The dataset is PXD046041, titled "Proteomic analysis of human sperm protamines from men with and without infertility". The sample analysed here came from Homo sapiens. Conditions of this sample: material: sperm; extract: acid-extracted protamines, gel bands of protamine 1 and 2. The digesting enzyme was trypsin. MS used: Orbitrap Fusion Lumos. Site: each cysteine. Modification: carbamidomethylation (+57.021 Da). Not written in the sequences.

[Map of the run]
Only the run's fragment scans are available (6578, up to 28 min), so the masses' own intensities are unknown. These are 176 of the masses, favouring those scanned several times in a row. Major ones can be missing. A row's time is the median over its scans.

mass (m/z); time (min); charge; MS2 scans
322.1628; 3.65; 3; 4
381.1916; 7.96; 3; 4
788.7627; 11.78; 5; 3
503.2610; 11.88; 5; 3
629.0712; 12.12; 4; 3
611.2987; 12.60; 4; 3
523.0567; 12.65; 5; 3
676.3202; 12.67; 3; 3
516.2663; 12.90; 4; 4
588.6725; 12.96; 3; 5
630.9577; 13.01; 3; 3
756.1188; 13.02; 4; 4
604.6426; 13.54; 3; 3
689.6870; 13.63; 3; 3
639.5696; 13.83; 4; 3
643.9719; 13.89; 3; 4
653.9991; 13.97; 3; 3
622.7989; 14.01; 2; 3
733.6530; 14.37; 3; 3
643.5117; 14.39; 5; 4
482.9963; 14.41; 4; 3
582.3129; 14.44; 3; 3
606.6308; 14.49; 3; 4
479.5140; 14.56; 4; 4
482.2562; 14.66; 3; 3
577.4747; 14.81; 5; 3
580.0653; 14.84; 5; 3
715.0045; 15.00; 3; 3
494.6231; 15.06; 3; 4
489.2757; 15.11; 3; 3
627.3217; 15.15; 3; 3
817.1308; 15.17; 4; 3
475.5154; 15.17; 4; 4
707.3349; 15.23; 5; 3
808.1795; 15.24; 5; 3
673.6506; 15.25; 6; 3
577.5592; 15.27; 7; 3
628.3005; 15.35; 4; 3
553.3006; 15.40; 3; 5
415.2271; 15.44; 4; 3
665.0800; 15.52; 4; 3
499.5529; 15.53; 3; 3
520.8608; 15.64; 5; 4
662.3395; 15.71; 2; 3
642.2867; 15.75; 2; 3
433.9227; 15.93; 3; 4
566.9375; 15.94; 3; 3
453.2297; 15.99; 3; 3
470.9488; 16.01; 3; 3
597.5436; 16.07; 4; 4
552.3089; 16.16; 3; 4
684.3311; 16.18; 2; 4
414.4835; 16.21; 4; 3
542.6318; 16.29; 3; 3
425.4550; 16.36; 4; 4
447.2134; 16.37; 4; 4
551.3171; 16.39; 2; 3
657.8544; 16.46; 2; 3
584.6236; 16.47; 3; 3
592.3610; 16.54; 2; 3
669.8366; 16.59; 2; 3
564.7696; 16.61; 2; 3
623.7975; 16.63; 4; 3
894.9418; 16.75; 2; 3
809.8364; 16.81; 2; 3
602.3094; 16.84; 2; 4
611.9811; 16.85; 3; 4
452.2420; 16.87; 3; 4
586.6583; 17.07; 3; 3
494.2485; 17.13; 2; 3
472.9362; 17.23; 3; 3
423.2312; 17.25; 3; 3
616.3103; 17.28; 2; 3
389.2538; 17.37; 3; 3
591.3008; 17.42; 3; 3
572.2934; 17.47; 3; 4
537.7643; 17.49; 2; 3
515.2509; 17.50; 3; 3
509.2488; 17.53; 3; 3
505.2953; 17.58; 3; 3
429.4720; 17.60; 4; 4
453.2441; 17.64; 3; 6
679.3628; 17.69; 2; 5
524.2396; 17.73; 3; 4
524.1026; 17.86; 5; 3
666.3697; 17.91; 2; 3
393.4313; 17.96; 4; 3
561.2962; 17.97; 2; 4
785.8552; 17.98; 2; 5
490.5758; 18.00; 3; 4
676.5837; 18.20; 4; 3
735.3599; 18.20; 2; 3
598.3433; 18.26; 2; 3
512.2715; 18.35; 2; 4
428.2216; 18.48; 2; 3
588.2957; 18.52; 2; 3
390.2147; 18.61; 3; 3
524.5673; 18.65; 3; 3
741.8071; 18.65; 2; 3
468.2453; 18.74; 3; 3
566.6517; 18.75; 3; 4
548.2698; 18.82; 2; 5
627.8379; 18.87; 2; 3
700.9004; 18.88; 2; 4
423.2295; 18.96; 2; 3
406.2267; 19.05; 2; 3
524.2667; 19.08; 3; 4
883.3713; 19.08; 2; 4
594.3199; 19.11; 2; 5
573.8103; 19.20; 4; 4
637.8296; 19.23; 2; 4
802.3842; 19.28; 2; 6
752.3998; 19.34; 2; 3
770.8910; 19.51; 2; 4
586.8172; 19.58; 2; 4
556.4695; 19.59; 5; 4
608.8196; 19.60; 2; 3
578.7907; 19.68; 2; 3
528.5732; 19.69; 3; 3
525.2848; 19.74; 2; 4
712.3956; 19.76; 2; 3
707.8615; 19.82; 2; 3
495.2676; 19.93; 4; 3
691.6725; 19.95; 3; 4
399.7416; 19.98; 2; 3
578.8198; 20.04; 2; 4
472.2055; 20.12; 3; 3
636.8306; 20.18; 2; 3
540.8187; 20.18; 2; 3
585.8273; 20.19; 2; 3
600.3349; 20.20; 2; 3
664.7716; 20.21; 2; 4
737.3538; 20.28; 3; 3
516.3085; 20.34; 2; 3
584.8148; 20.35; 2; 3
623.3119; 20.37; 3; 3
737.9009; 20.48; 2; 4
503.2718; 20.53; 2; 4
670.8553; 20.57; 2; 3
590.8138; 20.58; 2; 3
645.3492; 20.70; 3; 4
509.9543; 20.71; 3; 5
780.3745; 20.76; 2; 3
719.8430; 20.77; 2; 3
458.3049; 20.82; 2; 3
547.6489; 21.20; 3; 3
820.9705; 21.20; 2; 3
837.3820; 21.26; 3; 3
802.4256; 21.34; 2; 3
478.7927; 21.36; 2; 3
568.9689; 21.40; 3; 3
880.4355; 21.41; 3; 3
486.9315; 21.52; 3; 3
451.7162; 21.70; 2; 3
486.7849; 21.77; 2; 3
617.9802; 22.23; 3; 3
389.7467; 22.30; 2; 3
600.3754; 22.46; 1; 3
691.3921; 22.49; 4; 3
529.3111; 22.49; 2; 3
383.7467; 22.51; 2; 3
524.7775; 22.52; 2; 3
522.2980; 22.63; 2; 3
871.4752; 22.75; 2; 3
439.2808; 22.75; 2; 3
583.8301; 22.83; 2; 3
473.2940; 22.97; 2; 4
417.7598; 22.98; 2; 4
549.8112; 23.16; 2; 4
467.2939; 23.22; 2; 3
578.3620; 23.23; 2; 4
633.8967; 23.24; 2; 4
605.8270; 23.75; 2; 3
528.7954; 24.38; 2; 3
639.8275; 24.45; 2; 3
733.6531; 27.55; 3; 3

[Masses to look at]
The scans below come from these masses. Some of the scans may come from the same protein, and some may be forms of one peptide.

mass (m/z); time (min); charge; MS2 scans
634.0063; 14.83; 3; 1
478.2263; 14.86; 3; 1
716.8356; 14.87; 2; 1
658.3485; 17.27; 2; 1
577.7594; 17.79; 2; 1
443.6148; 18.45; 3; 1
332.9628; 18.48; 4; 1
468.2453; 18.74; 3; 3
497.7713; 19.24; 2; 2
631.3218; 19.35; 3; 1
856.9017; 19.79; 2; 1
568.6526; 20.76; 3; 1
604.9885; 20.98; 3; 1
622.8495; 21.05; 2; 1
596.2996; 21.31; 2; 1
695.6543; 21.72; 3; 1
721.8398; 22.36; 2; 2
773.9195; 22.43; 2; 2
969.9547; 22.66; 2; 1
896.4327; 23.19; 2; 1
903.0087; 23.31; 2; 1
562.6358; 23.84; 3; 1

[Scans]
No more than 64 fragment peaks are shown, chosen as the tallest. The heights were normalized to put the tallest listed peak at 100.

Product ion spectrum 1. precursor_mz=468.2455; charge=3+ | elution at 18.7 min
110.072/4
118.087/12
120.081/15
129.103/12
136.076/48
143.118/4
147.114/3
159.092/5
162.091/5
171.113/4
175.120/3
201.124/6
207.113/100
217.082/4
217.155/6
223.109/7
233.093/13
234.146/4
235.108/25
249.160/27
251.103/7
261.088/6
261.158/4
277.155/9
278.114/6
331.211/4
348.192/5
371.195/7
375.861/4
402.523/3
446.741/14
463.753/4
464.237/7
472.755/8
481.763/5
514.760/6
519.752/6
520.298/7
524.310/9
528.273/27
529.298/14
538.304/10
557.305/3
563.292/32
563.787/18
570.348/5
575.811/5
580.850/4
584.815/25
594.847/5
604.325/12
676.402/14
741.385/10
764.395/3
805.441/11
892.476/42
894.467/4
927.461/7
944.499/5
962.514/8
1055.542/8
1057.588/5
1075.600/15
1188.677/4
Annotated peaks:
- 147.11: y1 +K
- 234.15: y2 +S
- 676.40: y6
- 805.44: y7 +E
- 892.48: y8 +S
- 446.74: y8++
- 1055.54: y9 +Y
- 528.27: y9++
- 584.82: y10++ +L
- 235.11: b2 +SF
- 348.19: b3 +L
- 129.10: y1-H2O
- 575.81: y10-H2O++
- 207.11: a2
- 201.12: int. LS
- 217.08: int. SE
- 223.11: int. YS-CO
- 233.09: int. YS-H2O
- 249.16: int. LY-CO
- 251.10: int. YS
- 261.16: int. FL
- 277.16: int. LY
- 120.08: imm(F)
- 136.08: imm(Y)
Putative IDs:
1) SFLYSELSNKSK [very high, 99%]
From: A-kinase anchor protein 4 (AKAP4, Q5JQC9)

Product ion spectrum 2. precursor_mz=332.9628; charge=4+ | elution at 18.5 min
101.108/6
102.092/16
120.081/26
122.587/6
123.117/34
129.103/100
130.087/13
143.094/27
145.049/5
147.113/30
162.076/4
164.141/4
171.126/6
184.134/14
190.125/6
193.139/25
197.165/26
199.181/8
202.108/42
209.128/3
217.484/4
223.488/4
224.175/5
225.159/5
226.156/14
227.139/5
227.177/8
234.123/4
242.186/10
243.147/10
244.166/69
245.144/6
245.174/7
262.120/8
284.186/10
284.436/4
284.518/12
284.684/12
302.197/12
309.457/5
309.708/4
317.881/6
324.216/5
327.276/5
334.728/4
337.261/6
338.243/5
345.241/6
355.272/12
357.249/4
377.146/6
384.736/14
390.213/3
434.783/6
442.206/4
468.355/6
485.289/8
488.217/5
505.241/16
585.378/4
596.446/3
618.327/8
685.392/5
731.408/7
Annotated peaks:
- 147.11: y1 +K
- 244.17: y2 +P
- 122.59: y2++
- 357.25: y3 +I
- 242.19: b2 +KI
- 355.27: b3 +I
- 468.36: b4 +I
- 596.45: b5 +K
- 129.10: y1-H2O
- 130.09: y1-NH3
- 226.16: y2-H2O
- 227.14: y2-NH3
- 224.18: b2-H2O
- 225.16: b2-NH3
- 337.26: b3-H2O
- 338.24: b3-NH3
- 101.11: a1
- 327.28: a3
- 377.15: int. NFD
- 390.21: int. KNF
- 505.24: int. KNFD
- 120.08: imm(F)
Putative IDs:
1) KIIIKNFDIPK [very high, 99%]
From: Prolactin-inducible protein (PIP, P12273)

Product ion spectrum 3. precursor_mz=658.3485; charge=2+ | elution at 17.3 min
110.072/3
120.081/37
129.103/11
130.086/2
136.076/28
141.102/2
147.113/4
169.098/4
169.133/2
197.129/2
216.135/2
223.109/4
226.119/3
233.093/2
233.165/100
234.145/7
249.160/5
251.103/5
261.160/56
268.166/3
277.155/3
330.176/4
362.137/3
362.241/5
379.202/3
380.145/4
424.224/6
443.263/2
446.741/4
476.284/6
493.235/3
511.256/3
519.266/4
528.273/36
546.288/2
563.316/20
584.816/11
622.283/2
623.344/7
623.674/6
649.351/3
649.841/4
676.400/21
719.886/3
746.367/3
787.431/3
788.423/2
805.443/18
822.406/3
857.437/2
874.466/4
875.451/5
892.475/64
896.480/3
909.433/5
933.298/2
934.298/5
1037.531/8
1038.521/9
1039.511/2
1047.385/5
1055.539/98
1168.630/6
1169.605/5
Compared with scan 1, this peptide measures about 87.03 Da lighter. The peaks in common include that scan's y2, y6, y7, y8, y8++, y9, y9++ and y10++. Moved by the same mass: that scan's b3 to 261.16 (b2 here).
Annotated peaks:
- 147.11: y1 +K
- 234.15: y2 +S
- 362.24: y3 +K
- 476.28: y4 +N
- 563.32: y5 +S
- 676.40: y6 +L
- 805.44: y7 +E
- 892.48: y8 +S
- 446.74: y8++
- 1055.54: y9 +Y
- 528.27: y9++
- 1168.63: y10 +L
- 584.82: y10++
- 261.16: b2 +FL
- 424.22: b3 +Y
- 511.26: b4 +S
- 129.10: y1-H2O
- 130.09: y1-NH3
- 216.14: y2-H2O
- 546.29: y5-NH3
- 787.43: y7-H2O
- 788.42: y7-NH3
- 874.47: y8-H2O
- 875.45: y8-NH3
- 1037.53: y9-H2O
- 1038.52: y9-NH3
- 519.27: y9-H2O++
- 622.28: b5-H2O
- 822.41: b7-H2O
- 233.17: a2
- 649.84: precursor-NH3++
- 223.11: int. YS-CO
- 233.09: int. YS-H2O
- 249.16: int. LY-CO
- 251.10: int. YS
- 277.16: int. LY
- 330.18: int. SNK
- 362.14: int. YSE-H2O
- 380.15: int. YSE
- 443.26: int. LSNK
- 120.08: imm(F)
- 136.08: imm(Y)
Putative IDs:
1) FLYSELSNKSK [very high, 99%]
From: A-kinase anchor protein 4 (AKAP4, Q5JQC9)

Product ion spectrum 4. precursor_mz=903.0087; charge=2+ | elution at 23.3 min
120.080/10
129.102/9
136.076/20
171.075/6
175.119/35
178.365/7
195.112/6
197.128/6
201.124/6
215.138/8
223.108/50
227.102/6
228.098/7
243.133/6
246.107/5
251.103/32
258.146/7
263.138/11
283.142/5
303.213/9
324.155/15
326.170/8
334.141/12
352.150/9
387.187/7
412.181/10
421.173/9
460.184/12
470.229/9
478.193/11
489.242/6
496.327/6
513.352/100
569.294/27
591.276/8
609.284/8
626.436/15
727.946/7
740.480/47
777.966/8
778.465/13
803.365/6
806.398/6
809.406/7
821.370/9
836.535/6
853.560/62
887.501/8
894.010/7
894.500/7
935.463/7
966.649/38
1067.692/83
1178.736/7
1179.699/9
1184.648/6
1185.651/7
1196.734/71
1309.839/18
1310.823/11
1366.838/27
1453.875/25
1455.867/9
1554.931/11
Annotated peaks:
- 175.12: y1 +R
- 303.21: y2 +K
- 513.35: y4 +PI
- 626.44: y5 +I
- 740.48: y6 +N
- 853.56: y7 +L
- 966.65: y8 +L
- 1067.69: y9 +T
- 1196.73: y10 +E
- 1309.84: y11 +L
- 1366.84: y12 +G
- 1453.88: y13 +S
- 1554.93: y14 +T
- 777.97: y14++
- 251.10: b2 +SY
- 352.15: b3 +T
- 609.28: b6 +SGL
- 496.33: y4-NH3
- 836.54: y7-NH3
- 1178.74: y10-H2O
- 1179.70: y10-NH3
- 334.14: b3-H2O
- 421.17: b4-H2O
- 478.19: b5-H2O
- 591.28: b6-H2O
- 821.37: b8-H2O
- 223.11: a2
- 324.16: a3
- 894.01: precursor-H2O++
- 894.50: precursor-NH3++
- 197.13: int. TL-H2O
- 215.14: int. TL
- 228.10: int. TSG-H2O
- 243.13: int. LE
- 246.11: int. TSG
- 258.15: int. SGL
- 387.19: int. SGLE
- 136.08: imm(Y)
- 778.47: y14++ isotope
Putative IDs:
1) SYTSGLETLLNIPIKR [very high, 99%]
From: Desmoplakin (DSP, P15924)

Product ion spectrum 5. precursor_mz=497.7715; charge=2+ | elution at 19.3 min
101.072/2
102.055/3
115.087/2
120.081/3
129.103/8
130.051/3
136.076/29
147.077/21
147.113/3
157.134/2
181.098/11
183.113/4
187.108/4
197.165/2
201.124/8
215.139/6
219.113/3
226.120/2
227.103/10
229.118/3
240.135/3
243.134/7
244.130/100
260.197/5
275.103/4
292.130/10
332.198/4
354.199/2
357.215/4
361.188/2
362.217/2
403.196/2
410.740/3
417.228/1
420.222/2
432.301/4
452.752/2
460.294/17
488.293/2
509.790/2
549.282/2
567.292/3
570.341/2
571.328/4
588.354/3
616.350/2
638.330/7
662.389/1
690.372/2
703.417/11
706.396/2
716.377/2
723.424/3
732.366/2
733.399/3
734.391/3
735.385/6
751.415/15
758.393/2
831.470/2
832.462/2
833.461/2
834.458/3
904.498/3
Annotated peaks:
- 147.08: y1 +Q
- 244.13: y2 +P
- 357.22: y3 +L
- 703.42: y6 +KFA
- 831.47: y7 +Q
- 292.13: b2 +YQ
- 420.22: b3 +K
- 567.29: b4 +F
- 638.33: b5 +A
- 751.42: b6 +L
- 130.05: y1-NH3
- 226.12: y2-H2O
- 227.10: y2-NH3
- 275.10: b2-NH3
- 403.20: b3-NH3
- 549.28: b4-H2O
- 733.40: b6-H2O
- 734.39: b6-NH3
- 723.42: a6
- 219.11: int. FA
- 332.20: int. FAL
- 460.29: int. KFAL
- 101.07: imm(Q)
- 120.08: imm(F)
- 136.08: imm(Y)
Putative IDs:
1) YQKFALPQ [very high, 99%]
From: Alpha-S2-casein (CSN1S2, P02663, Bos taurus), a common contaminant

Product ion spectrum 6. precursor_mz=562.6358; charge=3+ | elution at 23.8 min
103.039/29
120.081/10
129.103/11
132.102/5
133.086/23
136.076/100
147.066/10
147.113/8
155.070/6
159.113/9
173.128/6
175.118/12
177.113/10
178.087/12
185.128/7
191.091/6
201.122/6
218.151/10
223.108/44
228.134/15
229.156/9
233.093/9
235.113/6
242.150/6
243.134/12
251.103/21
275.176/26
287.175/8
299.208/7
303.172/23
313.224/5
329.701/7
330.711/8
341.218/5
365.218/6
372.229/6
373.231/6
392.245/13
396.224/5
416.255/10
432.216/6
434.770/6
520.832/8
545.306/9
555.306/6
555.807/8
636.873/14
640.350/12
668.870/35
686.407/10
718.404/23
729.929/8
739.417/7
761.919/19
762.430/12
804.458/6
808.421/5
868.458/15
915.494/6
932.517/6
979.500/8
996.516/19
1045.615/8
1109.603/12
Annotated peaks:
- 147.11: y1 +K
- 218.15: y2 +A
- 365.22: y3 +F
- 640.35: y5 +M(ox)K
- 739.42: y6 +V
- 868.46: y7 +E
- 996.52: y8 +Q
- 1109.60: y9 +L
- 555.31: y9++
- 668.87: y12++ +GGL
- 718.40: y13++ +V
- 761.92: y14++ +S
- 251.10: b2 +YS
- 129.10: y1-H2O
- 201.12: y2-NH3
- 804.46: y7-CH4SO
- 932.52: y8-CH4SO
- 979.50: y8-NH3
- 636.87: y12-CH4SO++
- 686.41: y13-CH4SO++
- 233.09: b2-H2O
- 223.11: a2
- 228.13: int. GGL
- 242.15: int. LQ
- 341.22: int. GGLL
- 120.08: imm(F)
- 136.08: imm(Y)
- 555.81: y9++ isotope
Putative IDs:
1) YSVGGLLQEVM(ox)KFAK [very high, 99%]
From: A-kinase anchor protein 4 (AKAP4, Q5JQC9)

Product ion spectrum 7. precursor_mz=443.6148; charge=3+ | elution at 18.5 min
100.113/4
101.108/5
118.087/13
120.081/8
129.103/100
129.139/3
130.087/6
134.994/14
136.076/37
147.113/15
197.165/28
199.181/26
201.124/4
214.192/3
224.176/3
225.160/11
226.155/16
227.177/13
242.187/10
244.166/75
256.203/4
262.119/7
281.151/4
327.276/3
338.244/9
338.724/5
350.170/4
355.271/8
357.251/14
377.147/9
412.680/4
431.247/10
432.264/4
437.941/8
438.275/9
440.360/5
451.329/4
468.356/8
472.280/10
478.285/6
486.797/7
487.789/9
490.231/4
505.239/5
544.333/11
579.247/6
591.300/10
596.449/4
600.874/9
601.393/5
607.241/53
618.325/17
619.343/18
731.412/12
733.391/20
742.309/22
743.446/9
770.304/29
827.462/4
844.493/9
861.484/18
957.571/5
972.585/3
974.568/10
Same neutral mass as scan 2, at another charge and at about the same time. Shared peaks include that scan's b2, b3, b4, b5, y1, y2 and y3.
Annotated peaks:
- 147.11: y1 +K
- 244.17: y2 +P
- 357.25: y3 +I
- 472.28: y4 +D
- 619.34: y5 +F
- 733.39: y6 +N
- 861.48: y7 +K
- 431.25: y7++
- 974.57: y8 +I
- 487.79: y8++
- 544.33: y9++ +I
- 600.87: y10++ +I
- 242.19: b2 +KI
- 355.27: b3 +I
- 468.36: b4 +I
- 596.45: b5 +K
- 972.59: b8 +NFD
- 486.80: b8++
- 129.10: y1-H2O
- 130.09: y1-NH3
- 226.16: y2-H2O
- 224.18: b2-H2O
- 225.16: b2-NH3
- 338.24: b3-NH3
- 451.33: b4-NH3
- 478.29: b8-NH3++
- 101.11: a1
- 214.19: a2
- 327.28: a3
- 440.36: a4
- 437.94: precursor-NH3+++
- 377.15: int. NFD
- 490.23: int. NFDI
- 505.24: int. KNFD
- 120.08: imm(F)
- 438.28: precursor-NH3+++ isotope
Putative IDs:
1) KIIIKNFDIPK [very high, 99%]
From: Prolactin-inducible protein (PIP, P12273)

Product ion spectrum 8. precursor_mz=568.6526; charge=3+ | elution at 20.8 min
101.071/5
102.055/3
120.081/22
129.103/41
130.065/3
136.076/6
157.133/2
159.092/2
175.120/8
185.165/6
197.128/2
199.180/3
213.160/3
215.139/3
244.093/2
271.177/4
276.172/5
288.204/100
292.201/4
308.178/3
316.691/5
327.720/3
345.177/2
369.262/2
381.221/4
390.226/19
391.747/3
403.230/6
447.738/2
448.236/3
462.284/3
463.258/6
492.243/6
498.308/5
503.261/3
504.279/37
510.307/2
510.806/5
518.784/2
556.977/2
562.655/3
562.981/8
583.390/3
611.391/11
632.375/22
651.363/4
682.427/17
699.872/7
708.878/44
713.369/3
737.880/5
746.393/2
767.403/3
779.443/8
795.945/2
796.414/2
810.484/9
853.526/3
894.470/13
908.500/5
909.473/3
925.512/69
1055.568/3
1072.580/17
Annotated peaks:
- 175.12: y1 +R
- 288.20: y2 +L
- 403.23: y3 +D
- 504.28: y4 +T
- 632.38: y5 +K
- 316.69: y5++
- 779.44: y6 +F
- 390.23: y6++
- 894.47: y7 +D
- 447.74: y7++
- 213.16: b2 +LV
- 369.26: b3 +R
- 498.31: b4 +E
- 611.39: b5 +I
- 682.43: b6 +A
- 810.48: b7 +Q
- 925.51: b8 +D
- 463.26: b8++
- 1072.58: b9 +F
- 651.36: b11++ +KT
- 708.88: b12++ +D
- 271.18: y2-NH3
- 308.18: y5-NH3++
- 381.22: y6-H2O++
- 737.88: y12-NH3++
- 699.87: b12-H2O++
- 185.17: a2
- 583.39: a5
- 562.66: precursor-H2O+++
- 562.98: precursor-NH3+++
- 244.09: int. QD
- 276.17: int. FK
- 345.18: int. KTD
- 492.24: int. DFKT
- 101.07: imm(Q)
- 102.06: imm(E)
- 120.08: imm(F)
Putative IDs:
1) LVREIAQDFKTDLR [very high, 99%]
From: Histone H3.3 (H3-3A, P84243) (or a close relative)

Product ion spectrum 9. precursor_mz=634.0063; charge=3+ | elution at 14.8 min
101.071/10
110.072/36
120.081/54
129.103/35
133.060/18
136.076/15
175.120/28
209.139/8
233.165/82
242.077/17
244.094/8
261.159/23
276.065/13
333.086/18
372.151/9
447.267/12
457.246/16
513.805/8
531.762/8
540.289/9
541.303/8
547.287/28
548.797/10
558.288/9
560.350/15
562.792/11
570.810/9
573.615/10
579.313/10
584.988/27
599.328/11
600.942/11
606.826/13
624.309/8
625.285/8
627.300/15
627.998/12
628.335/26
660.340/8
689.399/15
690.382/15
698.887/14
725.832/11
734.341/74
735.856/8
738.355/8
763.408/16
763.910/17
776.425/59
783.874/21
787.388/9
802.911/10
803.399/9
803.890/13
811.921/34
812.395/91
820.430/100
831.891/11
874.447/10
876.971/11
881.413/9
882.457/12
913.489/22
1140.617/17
Annotated peaks:
- 175.12: y1 +R
- 447.27: y4 +SGK
- 560.35: y5 +I
- 689.40: y6 +E
- 776.43: y7 +S
- 913.49: y8 +H
- 457.25: y8++
- 1140.62: y10 +NL
- 570.81: y10++
- 698.89: y12++ +QK
- 763.41: y13++ +E
- 820.43: y14++ +N
- 547.29: y14+++
- 876.97: y15++ +L
- 261.16: b2 +FL
- 874.45: b7
- 562.79: b9++ +LH
- 690.38: y12-NH3++
- 811.92: y14-NH3++
- 233.17: a2
- 628.00: precursor-H2O+++
- 628.34: precursor-NH3+++
- 244.09: int. NE
- 372.15: int. NEQ
- 101.07: imm(Q)
- 110.07: imm(H)
- 120.08: imm(F)
- 763.91: y13++ isotope
Putative IDs:
1) FLNEQKNLHSEISGKR [very high, 99%]
From: Desmoplakin (DSP, P15924)

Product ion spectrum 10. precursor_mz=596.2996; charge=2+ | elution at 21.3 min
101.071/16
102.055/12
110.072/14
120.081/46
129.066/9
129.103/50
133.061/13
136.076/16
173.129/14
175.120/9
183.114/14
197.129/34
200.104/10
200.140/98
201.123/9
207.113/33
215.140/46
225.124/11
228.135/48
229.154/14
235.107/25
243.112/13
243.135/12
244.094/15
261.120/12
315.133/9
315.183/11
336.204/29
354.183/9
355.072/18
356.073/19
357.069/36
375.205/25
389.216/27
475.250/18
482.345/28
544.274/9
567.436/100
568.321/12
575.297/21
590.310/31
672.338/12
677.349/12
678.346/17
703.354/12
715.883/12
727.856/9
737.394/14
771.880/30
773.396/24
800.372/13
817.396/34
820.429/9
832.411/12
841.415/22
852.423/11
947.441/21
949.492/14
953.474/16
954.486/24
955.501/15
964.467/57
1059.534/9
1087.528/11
Annotated peaks:
- 133.06: y1 +N
- 261.12: y2 +Q
- 389.22: y3 +K
- 575.30: y4 +W
- 703.35: y5 +Q
- 817.40: y6 +N
- 964.47: y7 +F
- 228.14: b2 +NL
- 375.21: b3 +F
- 1059.53: b8
- 243.11: y2-H2O
- 244.09: y2-NH3
- 800.37: y6-NH3
- 947.44: y7-NH3
- 200.14: a2
- 101.07: imm(Q)
- 120.08: imm(F)
Putative IDs:
1) NLFNQWKQN [very high, 99%]
From: A-kinase anchor protein 4 (AKAP4, Q5JQC9)

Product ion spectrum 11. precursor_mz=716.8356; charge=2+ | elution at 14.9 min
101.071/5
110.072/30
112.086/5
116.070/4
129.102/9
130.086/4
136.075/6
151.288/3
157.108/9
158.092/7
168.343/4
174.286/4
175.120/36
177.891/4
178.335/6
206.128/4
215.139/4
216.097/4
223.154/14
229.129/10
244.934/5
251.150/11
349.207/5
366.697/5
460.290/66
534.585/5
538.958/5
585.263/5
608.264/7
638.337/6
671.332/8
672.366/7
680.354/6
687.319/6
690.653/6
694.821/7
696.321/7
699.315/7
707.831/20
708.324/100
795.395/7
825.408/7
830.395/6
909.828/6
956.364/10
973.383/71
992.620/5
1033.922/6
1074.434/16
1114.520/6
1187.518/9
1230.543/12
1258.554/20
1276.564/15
Annotated peaks:
- 175.12: y1 +R
- 460.29: y4 +TLA
- 825.41: y7 +YSD
- 1276.56: y10 +YCQ
- 608.26: b4
- 973.38: b7 +YSD
- 1074.43: b8 +T
- 1187.52: b9 +L
- 1258.55: b10 +A
- 157.11: y1-H2O
- 158.09: y1-NH3
- 229.13: y2-NH3
- 956.36: b7-NH3
- 585.26: b9-H2O++
- 707.83: precursor-H2O++
- 708.32: precursor-NH3++
- 215.14: int. TL
- 101.07: imm(Q)
- 112.09: imm(R-NH3)
- 136.08: imm(Y)
Putative IDs:
1) RYCQYSDTLAR [very high, 99%]
From: Lysozyme-like protein 4 (LYZL4, Q96KX0)

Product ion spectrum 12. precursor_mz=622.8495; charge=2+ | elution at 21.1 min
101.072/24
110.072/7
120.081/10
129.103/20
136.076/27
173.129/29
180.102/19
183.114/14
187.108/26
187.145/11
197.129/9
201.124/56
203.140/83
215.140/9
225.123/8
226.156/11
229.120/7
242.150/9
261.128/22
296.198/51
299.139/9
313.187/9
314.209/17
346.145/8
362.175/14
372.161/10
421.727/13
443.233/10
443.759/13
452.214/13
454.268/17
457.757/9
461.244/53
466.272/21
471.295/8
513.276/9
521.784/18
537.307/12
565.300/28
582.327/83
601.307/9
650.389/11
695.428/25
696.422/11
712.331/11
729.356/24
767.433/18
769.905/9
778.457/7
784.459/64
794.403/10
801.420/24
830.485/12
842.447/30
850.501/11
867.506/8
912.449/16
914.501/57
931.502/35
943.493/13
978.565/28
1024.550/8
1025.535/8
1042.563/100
Annotated peaks:
- 203.14: y2 +LA
- 784.46: y7
- 931.50: y8 +M(ox)
- 201.12: b2 +VT
- 314.21: b3 +I
- 461.24: b4 +M(ox)
- 801.42: b7 +PKD
- 914.50: b8 +I
- 457.76: b8++
- 1042.56: b9 +Q
- 521.78: b9++
- 313.19: y3-H2O
- 767.43: y7-NH3
- 183.11: b2-H2O
- 296.20: b3-H2O
- 443.23: b4-H2O
- 850.50: b8-CH4SO
- 978.57: b9-CH4SO
- 1024.55: b9-H2O
- 1025.54: b9-NH3
- 513.28: b9-NH3++
- 173.13: a2
- 187.15: int. TI-CO
- 197.13: int. TI-H2O
- 215.14: int. TI
- 226.16: int. PK
- 229.12: int. DI
- 242.15: int. IQ
- 261.13: int. IM(ox)
- 362.18: int. TIM(ox)
- 454.27: int. PKDI
- 582.33: int. PKDIQ
- 101.07: imm(Q)
Putative IDs:
1) VTIM(ox)PKDIQLA [very high, 99%]
From: Histone H3.3 (H3-3A, P84243) (or a close relative)

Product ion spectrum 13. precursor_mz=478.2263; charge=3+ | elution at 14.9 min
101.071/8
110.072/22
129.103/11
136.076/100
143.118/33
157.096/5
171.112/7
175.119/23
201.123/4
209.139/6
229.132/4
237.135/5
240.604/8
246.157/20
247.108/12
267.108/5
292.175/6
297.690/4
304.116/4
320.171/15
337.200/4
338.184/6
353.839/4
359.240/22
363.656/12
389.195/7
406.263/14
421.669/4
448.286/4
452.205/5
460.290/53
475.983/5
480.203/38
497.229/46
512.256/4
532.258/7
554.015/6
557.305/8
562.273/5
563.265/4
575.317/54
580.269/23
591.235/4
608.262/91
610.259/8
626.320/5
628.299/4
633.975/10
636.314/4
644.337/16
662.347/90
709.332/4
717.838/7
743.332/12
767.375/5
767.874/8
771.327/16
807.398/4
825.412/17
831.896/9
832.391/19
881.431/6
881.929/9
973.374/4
Same neutral mass as scan 11, at another charge and at about the same time. Recurring here: that scan's b4, y1, y4 and y7.
Annotated peaks:
- 175.12: y1 +R
- 246.16: y2 +A
- 359.24: y3 +L
- 460.29: y4 +T
- 575.32: y5 +D
- 662.35: y6 +S
- 825.41: y7 +Y
- 320.17: b2 +RY
- 480.20: b3 +C
- 240.60: b3++
- 608.26: b4 +Q
- 771.33: b5 +Y
- 229.13: y2-NH3
- 557.31: y5-H2O
- 644.34: y6-H2O
- 807.40: y7-H2O
- 591.24: b4-NH3
- 292.18: a2
- 452.21: a3
- 580.27: a4
- 743.33: a5
- 304.12: int. SDT
- 101.07: imm(Q)
- 136.08: imm(Y)
Putative IDs:
1) RYCQYSDTLAR [very high, 99%]
From: Lysozyme-like protein 4 (LYZL4, Q96KX0)

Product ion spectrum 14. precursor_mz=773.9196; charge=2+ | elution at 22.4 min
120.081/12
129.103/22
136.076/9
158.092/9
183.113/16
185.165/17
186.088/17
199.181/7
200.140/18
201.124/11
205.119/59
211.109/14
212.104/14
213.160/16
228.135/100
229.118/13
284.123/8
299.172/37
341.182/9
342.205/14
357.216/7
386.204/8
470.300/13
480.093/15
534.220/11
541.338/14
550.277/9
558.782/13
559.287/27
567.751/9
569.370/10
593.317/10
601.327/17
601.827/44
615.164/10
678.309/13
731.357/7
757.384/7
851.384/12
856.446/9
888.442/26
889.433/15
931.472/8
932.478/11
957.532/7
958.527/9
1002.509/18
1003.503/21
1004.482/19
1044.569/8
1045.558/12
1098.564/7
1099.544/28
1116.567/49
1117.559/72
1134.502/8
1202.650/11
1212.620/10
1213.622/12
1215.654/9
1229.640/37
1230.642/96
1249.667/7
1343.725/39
Annotated peaks:
- 205.12: y2 +VS
- 228.14: b2 +IN
- 299.17: b3 +A
- 386.20: b4 +S
- 558.78: b11++
- 1229.64: b12 +L
- 211.11: b2-NH3
- 1212.62: b12-NH3
- 200.14: a2
- 342.21: int. DLI
- 357.22: int. KDL
- 470.30: int. KDLI
- 1213.62: b12-NH3 isotope
Putative IDs:
1) INASTDSLAKDLIVS [high, 85%]
From: A-kinase anchor protein 4 (AKAP4, Q5JQC9)

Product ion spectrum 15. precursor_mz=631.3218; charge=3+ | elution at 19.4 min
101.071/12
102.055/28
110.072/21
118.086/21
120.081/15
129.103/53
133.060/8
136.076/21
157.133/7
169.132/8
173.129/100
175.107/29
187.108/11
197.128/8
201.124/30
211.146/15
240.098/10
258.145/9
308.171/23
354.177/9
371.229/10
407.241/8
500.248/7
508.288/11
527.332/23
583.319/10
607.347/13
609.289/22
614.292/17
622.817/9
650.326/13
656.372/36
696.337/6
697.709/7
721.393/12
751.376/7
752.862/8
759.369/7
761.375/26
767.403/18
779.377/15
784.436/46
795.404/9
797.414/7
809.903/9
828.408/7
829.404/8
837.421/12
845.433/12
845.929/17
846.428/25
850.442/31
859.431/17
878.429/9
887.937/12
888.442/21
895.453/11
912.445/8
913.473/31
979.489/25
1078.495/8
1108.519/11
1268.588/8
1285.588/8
Annotated peaks:
- 118.09: y1 +V
- 175.11: y2 +G
- 527.33: y5 +RPV
- 656.37: y6 +E
- 784.44: y7 +Q
- 913.47: y8 +E
- 1285.59: y11 +NEE
- 846.43: y15++
- 201.12: b2 +SL
- 258.15: b3 +G
- 371.23: b4 +L
- 508.29: b5 +H
- 607.35: b6 +V
- 721.39: b7 +N
- 850.44: b8 +E
- 979.49: b9 +E
- 1108.52: b10 +E
- 761.38: b13++ +QER
- 809.90: b14++ +P
- 859.43: b15++ +V
- 887.94: b16++ +G
- 767.40: y7-NH3
- 895.45: y8-H2O
- 1268.59: y11-NH3
- 837.42: y15-H2O++
- 752.86: b13-NH3++
- 173.13: a2
- 169.13: int. PV-CO
- 197.13: int. PV
- 308.17: int. GLH
- 407.24: int. GLHV
- 101.07: imm(Q)
- 102.06: imm(E)
- 110.07: imm(H)
- 888.44: b16++ isotope
Putative IDs:
1) SLGLHVNEEEQERPVGV [very high, 99%]
From: Cilia- and flagella-associated protein 90 (CFAP90, A4QMS7)

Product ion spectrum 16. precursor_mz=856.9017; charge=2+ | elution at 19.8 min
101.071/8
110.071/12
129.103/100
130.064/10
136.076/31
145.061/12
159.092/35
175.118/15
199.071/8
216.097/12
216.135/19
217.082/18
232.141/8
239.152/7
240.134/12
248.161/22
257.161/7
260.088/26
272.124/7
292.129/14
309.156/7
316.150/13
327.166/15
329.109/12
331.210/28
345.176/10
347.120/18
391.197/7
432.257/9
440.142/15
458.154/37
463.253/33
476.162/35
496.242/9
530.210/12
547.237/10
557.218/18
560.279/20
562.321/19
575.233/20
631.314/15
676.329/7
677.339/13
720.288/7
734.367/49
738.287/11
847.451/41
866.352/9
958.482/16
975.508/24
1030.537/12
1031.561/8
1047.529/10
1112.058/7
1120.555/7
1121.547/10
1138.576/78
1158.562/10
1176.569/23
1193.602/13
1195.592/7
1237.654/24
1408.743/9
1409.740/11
Annotated peaks:
- 248.16: y2 +KT
- 463.25: y4 +SQ
- 562.32: y5 +V
- 677.34: y6 +D
- 734.37: y7 +G
- 847.45: y8 +L
- 975.51: y9 +Q
- 1138.58: y10 +Y
- 1237.65: y11 +V
- 145.06: b2 +SG
- 260.09: b3 +D
- 347.12: b4 +S
- 476.16: b5 +E
- 575.23: b6 +V
- 738.29: b7 +Y
- 866.35: b8 +Q
- 958.48: y9-NH3
- 1120.56: y10-H2O
- 1121.55: y10-NH3
- 329.11: b4-H2O
- 458.15: b5-H2O
- 557.22: b6-H2O
- 720.29: b7-H2O
- 547.24: a6
- 199.07: int. SE-H2O
- 216.10: int. SQ
- 217.08: int. SE
- 257.16: int. QK
- 272.12: int. GDV
- 292.13: int. YQ
- 316.15: int. SEV
- 391.20: int. VYQ
- 101.07: imm(Q)
- 136.08: imm(Y)
Putative IDs:
1) SGDSEVYQLGDVSQKT [very high, 99%]
From: Single-stranded DNA-binding protein, mitochondrial (SSBP1, Q04837)

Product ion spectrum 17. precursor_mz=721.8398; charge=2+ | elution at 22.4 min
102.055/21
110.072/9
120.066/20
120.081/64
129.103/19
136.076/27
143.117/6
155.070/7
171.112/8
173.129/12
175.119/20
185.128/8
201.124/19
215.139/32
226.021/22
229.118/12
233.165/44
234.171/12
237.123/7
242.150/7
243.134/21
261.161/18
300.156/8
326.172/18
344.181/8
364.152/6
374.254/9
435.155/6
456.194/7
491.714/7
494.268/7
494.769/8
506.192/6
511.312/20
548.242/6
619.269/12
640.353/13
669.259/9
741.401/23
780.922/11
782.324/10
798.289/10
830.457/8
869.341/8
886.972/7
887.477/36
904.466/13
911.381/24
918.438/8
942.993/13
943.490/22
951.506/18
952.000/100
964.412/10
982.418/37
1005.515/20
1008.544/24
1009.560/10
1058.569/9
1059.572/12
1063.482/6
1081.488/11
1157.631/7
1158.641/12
Annotated peaks:
- 120.07: y1 +T
- 185.13: b2 +IA
- 548.24: b5 +SEM(ox)
- 619.27: b6 +A
- 782.32: b7 +Y
- 911.38: b8 +E
- 982.42: b9 +A
- 1081.49: b10 +V
- 102.06: y1-H2O
- 215.14: y2-H2O
- 344.18: y3-H2O
- 964.41: b9-H2O
- 1063.48: b10-H2O
- 300.16: int. EAV
- 364.15: int. AYE
- 435.16: int. ASEM(ox)
- 136.08: imm(Y)
Putative IDs:
1) IASEM(ox)AYEAVELT [very high, 99%]
From: A-kinase anchor protein 4 (AKAP4, Q5JQC9)

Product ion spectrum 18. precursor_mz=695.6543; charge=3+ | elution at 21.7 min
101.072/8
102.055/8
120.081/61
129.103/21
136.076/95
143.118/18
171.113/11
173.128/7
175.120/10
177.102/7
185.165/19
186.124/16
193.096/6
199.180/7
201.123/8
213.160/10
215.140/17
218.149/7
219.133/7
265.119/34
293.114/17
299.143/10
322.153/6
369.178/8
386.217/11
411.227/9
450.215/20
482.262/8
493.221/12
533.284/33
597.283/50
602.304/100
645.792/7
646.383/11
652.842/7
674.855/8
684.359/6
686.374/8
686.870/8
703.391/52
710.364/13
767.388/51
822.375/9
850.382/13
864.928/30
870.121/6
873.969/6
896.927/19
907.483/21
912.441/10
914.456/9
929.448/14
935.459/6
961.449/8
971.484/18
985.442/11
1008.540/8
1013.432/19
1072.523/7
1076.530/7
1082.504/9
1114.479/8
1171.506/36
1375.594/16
Annotated peaks:
- 175.12: y1 +R
- 322.15: y2 +M(ox)
- 450.22: y3 +Q
- 597.28: y4 +F
- 299.14: y4++
- 710.36: y5 +L
- 767.39: y6 +G
- 914.46: y7 +F
- 971.48: y8 +G
- 1072.52: y9 +T
- 896.93: y15++
- 961.45: y16++ +E
- 293.11: b2 +YE
- 850.38: b7
- 1013.43: b8 +Y
- 1114.48: b9 +T
- 1171.51: b10 +G
- 1375.59: b12 +FG
- 386.22: y3-CH4SO
- 533.28: y4-CH4SO
- 703.39: y6-CH4SO
- 907.48: y8-CH4SO
- 864.93: y15-CH4SO++
- 929.45: y16-CH4SO++
- 265.12: a2
- 822.38: a7
- 985.44: a8
- 143.12: int. GL-CO
- 171.11: int. GL
- 101.07: imm(Q)
- 102.06: imm(E)
- 120.08: imm(F)
- 136.08: imm(Y)
Putative IDs:
1) YENTREGYTGFGLFQM(ox)R [very high, 99%]
From: Lysozyme-like protein 4 (LYZL4, Q96KX0)

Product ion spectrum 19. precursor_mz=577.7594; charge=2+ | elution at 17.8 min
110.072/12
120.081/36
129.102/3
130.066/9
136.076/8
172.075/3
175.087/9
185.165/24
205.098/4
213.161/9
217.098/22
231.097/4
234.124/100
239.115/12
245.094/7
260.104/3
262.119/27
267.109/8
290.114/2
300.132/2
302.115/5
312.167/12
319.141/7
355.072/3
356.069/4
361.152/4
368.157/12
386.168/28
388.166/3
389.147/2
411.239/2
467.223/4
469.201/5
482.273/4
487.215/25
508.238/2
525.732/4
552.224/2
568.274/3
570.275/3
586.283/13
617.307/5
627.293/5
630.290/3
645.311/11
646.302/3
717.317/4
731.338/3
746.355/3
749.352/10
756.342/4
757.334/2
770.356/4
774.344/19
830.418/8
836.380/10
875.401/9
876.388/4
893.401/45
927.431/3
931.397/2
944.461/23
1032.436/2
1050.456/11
Annotated peaks:
- 386.17: y3 +HET
- 487.22: y4 +T
- 586.28: y5 +V
- 749.35: y6 +Y
- 836.38: y7 +S
- 893.40: y8 +G
- 262.12: b2 +NF
- 319.14: b3 +G
- 231.10: y2-H2O
- 368.16: y3-H2O
- 469.20: y4-H2O
- 568.27: y5-H2O
- 731.34: y6-H2O
- 245.09: b2-NH3
- 302.12: b3-NH3
- 388.17: b4-H2O
- 389.15: b4-NH3
- 234.12: a2
- 205.10: int. FG
- 239.12: int. TH
- 267.11: int. HE
- 467.22: int. VTHE
- 110.07: imm(H)
- 120.08: imm(F)
- 136.08: imm(Y)
Putative IDs:
1) NFGSYVTHET [very high, 99%]
From: Dynein light chain 2, cytoplasmic (DYNLL2, Q96FJ2) (or a close relative)

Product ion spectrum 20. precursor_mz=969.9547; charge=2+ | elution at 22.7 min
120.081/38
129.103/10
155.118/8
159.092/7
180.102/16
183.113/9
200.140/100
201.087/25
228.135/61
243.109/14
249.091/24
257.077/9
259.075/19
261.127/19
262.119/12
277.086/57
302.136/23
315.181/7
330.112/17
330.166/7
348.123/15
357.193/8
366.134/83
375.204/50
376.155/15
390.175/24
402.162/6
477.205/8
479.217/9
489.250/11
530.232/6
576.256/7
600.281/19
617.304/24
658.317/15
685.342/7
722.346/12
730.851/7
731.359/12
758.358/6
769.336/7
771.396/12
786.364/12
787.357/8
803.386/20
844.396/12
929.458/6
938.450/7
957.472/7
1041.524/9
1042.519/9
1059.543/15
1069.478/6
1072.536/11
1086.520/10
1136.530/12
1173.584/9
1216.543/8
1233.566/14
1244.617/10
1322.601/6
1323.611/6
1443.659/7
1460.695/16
Relative to scan 10, this peptide measures about 747.31 Da heavier. Recurring here: that scan's b2, b3 and b8. Moved by the same mass: that scan's y3 to 1136.53 (y10 here), y4 to 1322.60 (y11 here).
Annotated peaks:
- 366.13: y3 +M(ox)EA
- 479.22: y4 +I
- 1136.53: y10
- 1322.60: y11 +W
- 228.14: b2 +NL
- 375.20: b3 +F
- 489.25: b4 +N
- 617.30: b5 +Q
- 803.39: b6 +W
- 1059.54: b8 +KQ
- 1173.58: b9 +N
- 1244.62: b10 +A
- 1460.70: b12 +TD
- 730.85: b12++
- 201.09: y2-H2O
- 302.14: y3-CH4SO
- 348.12: y3-H2O
- 1072.54: y10-CH4SO
- 357.19: b3-H2O
- 600.28: b5-NH3
- 786.36: b6-NH3
- 1041.52: b8-H2O
- 1042.52: b8-NH3
- 1443.66: b12-NH3
- 200.14: a2
- 243.11: int. NQ
- 249.09: int. M(ox)E-CO
- 259.08: int. M(ox)E-H2O
- 261.13: int. IM(ox)
- 262.12: int. FN
- 277.09: int. M(ox)E
- 315.18: int. WK
- 330.17: int. TDI
- 376.16: int. DIM(ox)
- 390.18: int. FNQ
- 402.16: int. NATD
- 477.21: int. TDIM(ox)
- 576.26: int. FNQW
- 120.08: imm(F)
- 159.09: imm(W)
- 731.36: b12++ isotope
- 1323.61: y11 isotope
Putative IDs:
1) NLFNQWKQNATDIM(ox)EA [very high, 99%]
From: A-kinase anchor protein 4 (AKAP4, Q5JQC9)

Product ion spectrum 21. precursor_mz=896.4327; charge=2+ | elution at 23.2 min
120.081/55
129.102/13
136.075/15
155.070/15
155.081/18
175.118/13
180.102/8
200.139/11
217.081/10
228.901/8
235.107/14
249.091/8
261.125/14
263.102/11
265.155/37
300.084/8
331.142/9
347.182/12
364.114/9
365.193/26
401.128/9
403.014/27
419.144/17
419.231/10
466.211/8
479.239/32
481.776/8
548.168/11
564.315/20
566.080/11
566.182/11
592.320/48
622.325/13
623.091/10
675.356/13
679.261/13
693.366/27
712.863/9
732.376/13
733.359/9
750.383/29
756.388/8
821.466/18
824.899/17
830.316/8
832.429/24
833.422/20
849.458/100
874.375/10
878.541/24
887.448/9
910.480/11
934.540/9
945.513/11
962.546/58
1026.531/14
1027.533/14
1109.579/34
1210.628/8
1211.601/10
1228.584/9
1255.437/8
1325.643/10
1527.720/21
Annotated peaks:
- 265.16: y2 +FV
- 830.32: y7
- 365.19: b3 +NLH
- 479.24: b4 +N
- 592.32: b5 +I
- 693.37: b6 +T
- 750.38: b7 +G
- 849.46: b8 +V
- 962.55: b9 +L
- 481.78: b9++
- 1109.58: b10 +M(ox)
- 1210.63: b11 +T
- 1325.64: b12 +D
- 1527.72: b14 +SD
- 347.18: b3-H2O
- 675.36: b6-H2O
- 732.38: b7-H2O
- 733.36: b7-NH3
- 832.43: b8-NH3
- 945.51: b9-NH3
- 200.14: a2
- 821.47: a8
- 217.08: int. TD
- 235.11: int. DF-CO
- 249.09: int. M(ox)T
- 261.13: int. LM(ox)
- 263.10: int. DF
- 419.14: int. TDSD
- 120.08: imm(F)
Putative IDs:
1) NLHNITGVLM(ox)TDSDFV [very high, 99%]
From: A-kinase anchor protein 4 (AKAP4, Q5JQC9)

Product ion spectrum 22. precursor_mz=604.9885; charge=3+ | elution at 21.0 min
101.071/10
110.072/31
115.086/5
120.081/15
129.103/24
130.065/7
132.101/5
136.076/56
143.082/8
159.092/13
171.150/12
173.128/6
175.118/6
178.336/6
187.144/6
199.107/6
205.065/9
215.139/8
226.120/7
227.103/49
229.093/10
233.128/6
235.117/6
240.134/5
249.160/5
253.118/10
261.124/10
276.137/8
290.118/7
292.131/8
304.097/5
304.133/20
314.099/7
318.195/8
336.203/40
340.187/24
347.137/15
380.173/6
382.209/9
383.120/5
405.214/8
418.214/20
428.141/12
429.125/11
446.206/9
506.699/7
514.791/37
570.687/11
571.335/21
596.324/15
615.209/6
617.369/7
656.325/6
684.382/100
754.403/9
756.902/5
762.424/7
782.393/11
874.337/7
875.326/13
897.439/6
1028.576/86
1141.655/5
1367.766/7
Annotated peaks:
- 175.12: y1 +R
- 405.21: y3 +TE
- 617.37: y5 +LV
- 1028.58: y9
- 514.79: y9++
- 1141.66: y10 +I
- 571.34: y10++
- 1367.77: y12 +PE
- 684.38: y12++
- 762.42: y14++ +GV
- 143.08: b2 +AA
- 290.12: b3 +M(ox)
- 347.14: b4 +G
- 446.21: b5 +V
- 226.12: b3-CH4SO
- 382.21: b5-CH4SO
- 115.09: a2
- 418.21: a5
- 304.13: int. M(ox)GV
- 340.19: int. PEI
Putative IDs:
1) AAM(ox)GVPEIPGEKLVTER [very high, 99%]
From: Isoaspartyl peptidase/L-asparaginase (ASRGL1, Q7L266)

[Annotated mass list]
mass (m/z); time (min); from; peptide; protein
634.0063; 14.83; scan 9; FLNEQKNLHSEISGKR; DSP
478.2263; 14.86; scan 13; RYCQYSDTLAR; LYZL4
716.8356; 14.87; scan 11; RYCQYSDTLAR; LYZL4
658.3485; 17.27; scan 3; FLYSELSNKSK; AKAP4
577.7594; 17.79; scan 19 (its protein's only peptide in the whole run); NFGSYVTHET; DYNLL2 (or a close relative) (rests on one peptide)
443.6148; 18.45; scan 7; KIIIKNFDIPK; PIP
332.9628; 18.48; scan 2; KIIIKNFDIPK; PIP
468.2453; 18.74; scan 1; SFLYSELSNKSK; AKAP4
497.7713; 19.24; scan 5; YQKFALPQ; CSN1S2 of Bos taurus, a contaminant
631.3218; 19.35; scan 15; SLGLHVNEEEQERPVGV; CFAP90
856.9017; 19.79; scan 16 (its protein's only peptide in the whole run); SGDSEVYQLGDVSQKT; SSBP1 (rests on one peptide)
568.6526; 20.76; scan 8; LVREIAQDFKTDLR; H3-3A (or a close relative)
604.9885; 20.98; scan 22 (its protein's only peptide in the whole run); AAM(ox)GVPEIPGEKLVTER; ASRGL1 (rests on one peptide)
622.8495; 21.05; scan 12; VTIM(ox)PKDIQLA; H3-3A (or a close relative)
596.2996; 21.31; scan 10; NLFNQWKQN; AKAP4
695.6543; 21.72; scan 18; YENTREGYTGFGLFQM(ox)R; LYZL4
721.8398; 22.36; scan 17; IASEM(ox)AYEAVELT; AKAP4
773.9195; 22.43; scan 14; INASTDSLAKDLIVS; AKAP4
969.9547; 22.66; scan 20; NLFNQWKQNATDIM(ox)EA; AKAP4
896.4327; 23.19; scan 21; NLHNITGVLM(ox)TDSDFV; AKAP4
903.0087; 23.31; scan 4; SYTSGLETLLNIPIKR; DSP
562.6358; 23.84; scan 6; YSVGGLLQEVM(ox)KFAK; AKAP4

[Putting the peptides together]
- Scans 1, 3, 6, 10, 14, 17, 20 and 21: 8 peptides of A-kinase anchor protein 4 (AKAP4, Q5JQC9). These scans cover residues 270-282, 300-311, 389-404, 410-425, 533-547 and 816-830 of its 854 residues.
- Scans 4 and 9: 2 peptides of Desmoplakin (DSP, P15924). These scans cover residues 926-941 and 967-982 of its 2871 residues.
- Scans 8 and 12: 2 peptides of Histone H3.3 (H3-3A, P84243). These scans cover residues 71-84 and 118-128 of its 136 residues. Each could also come from a close relative.
- Scans 11, 13 and 18: 2 peptides of Lysozyme-like protein 4 (LYZL4, Q96KX0). These scans cover residues 63-79 and 129-139 of its 146 residues.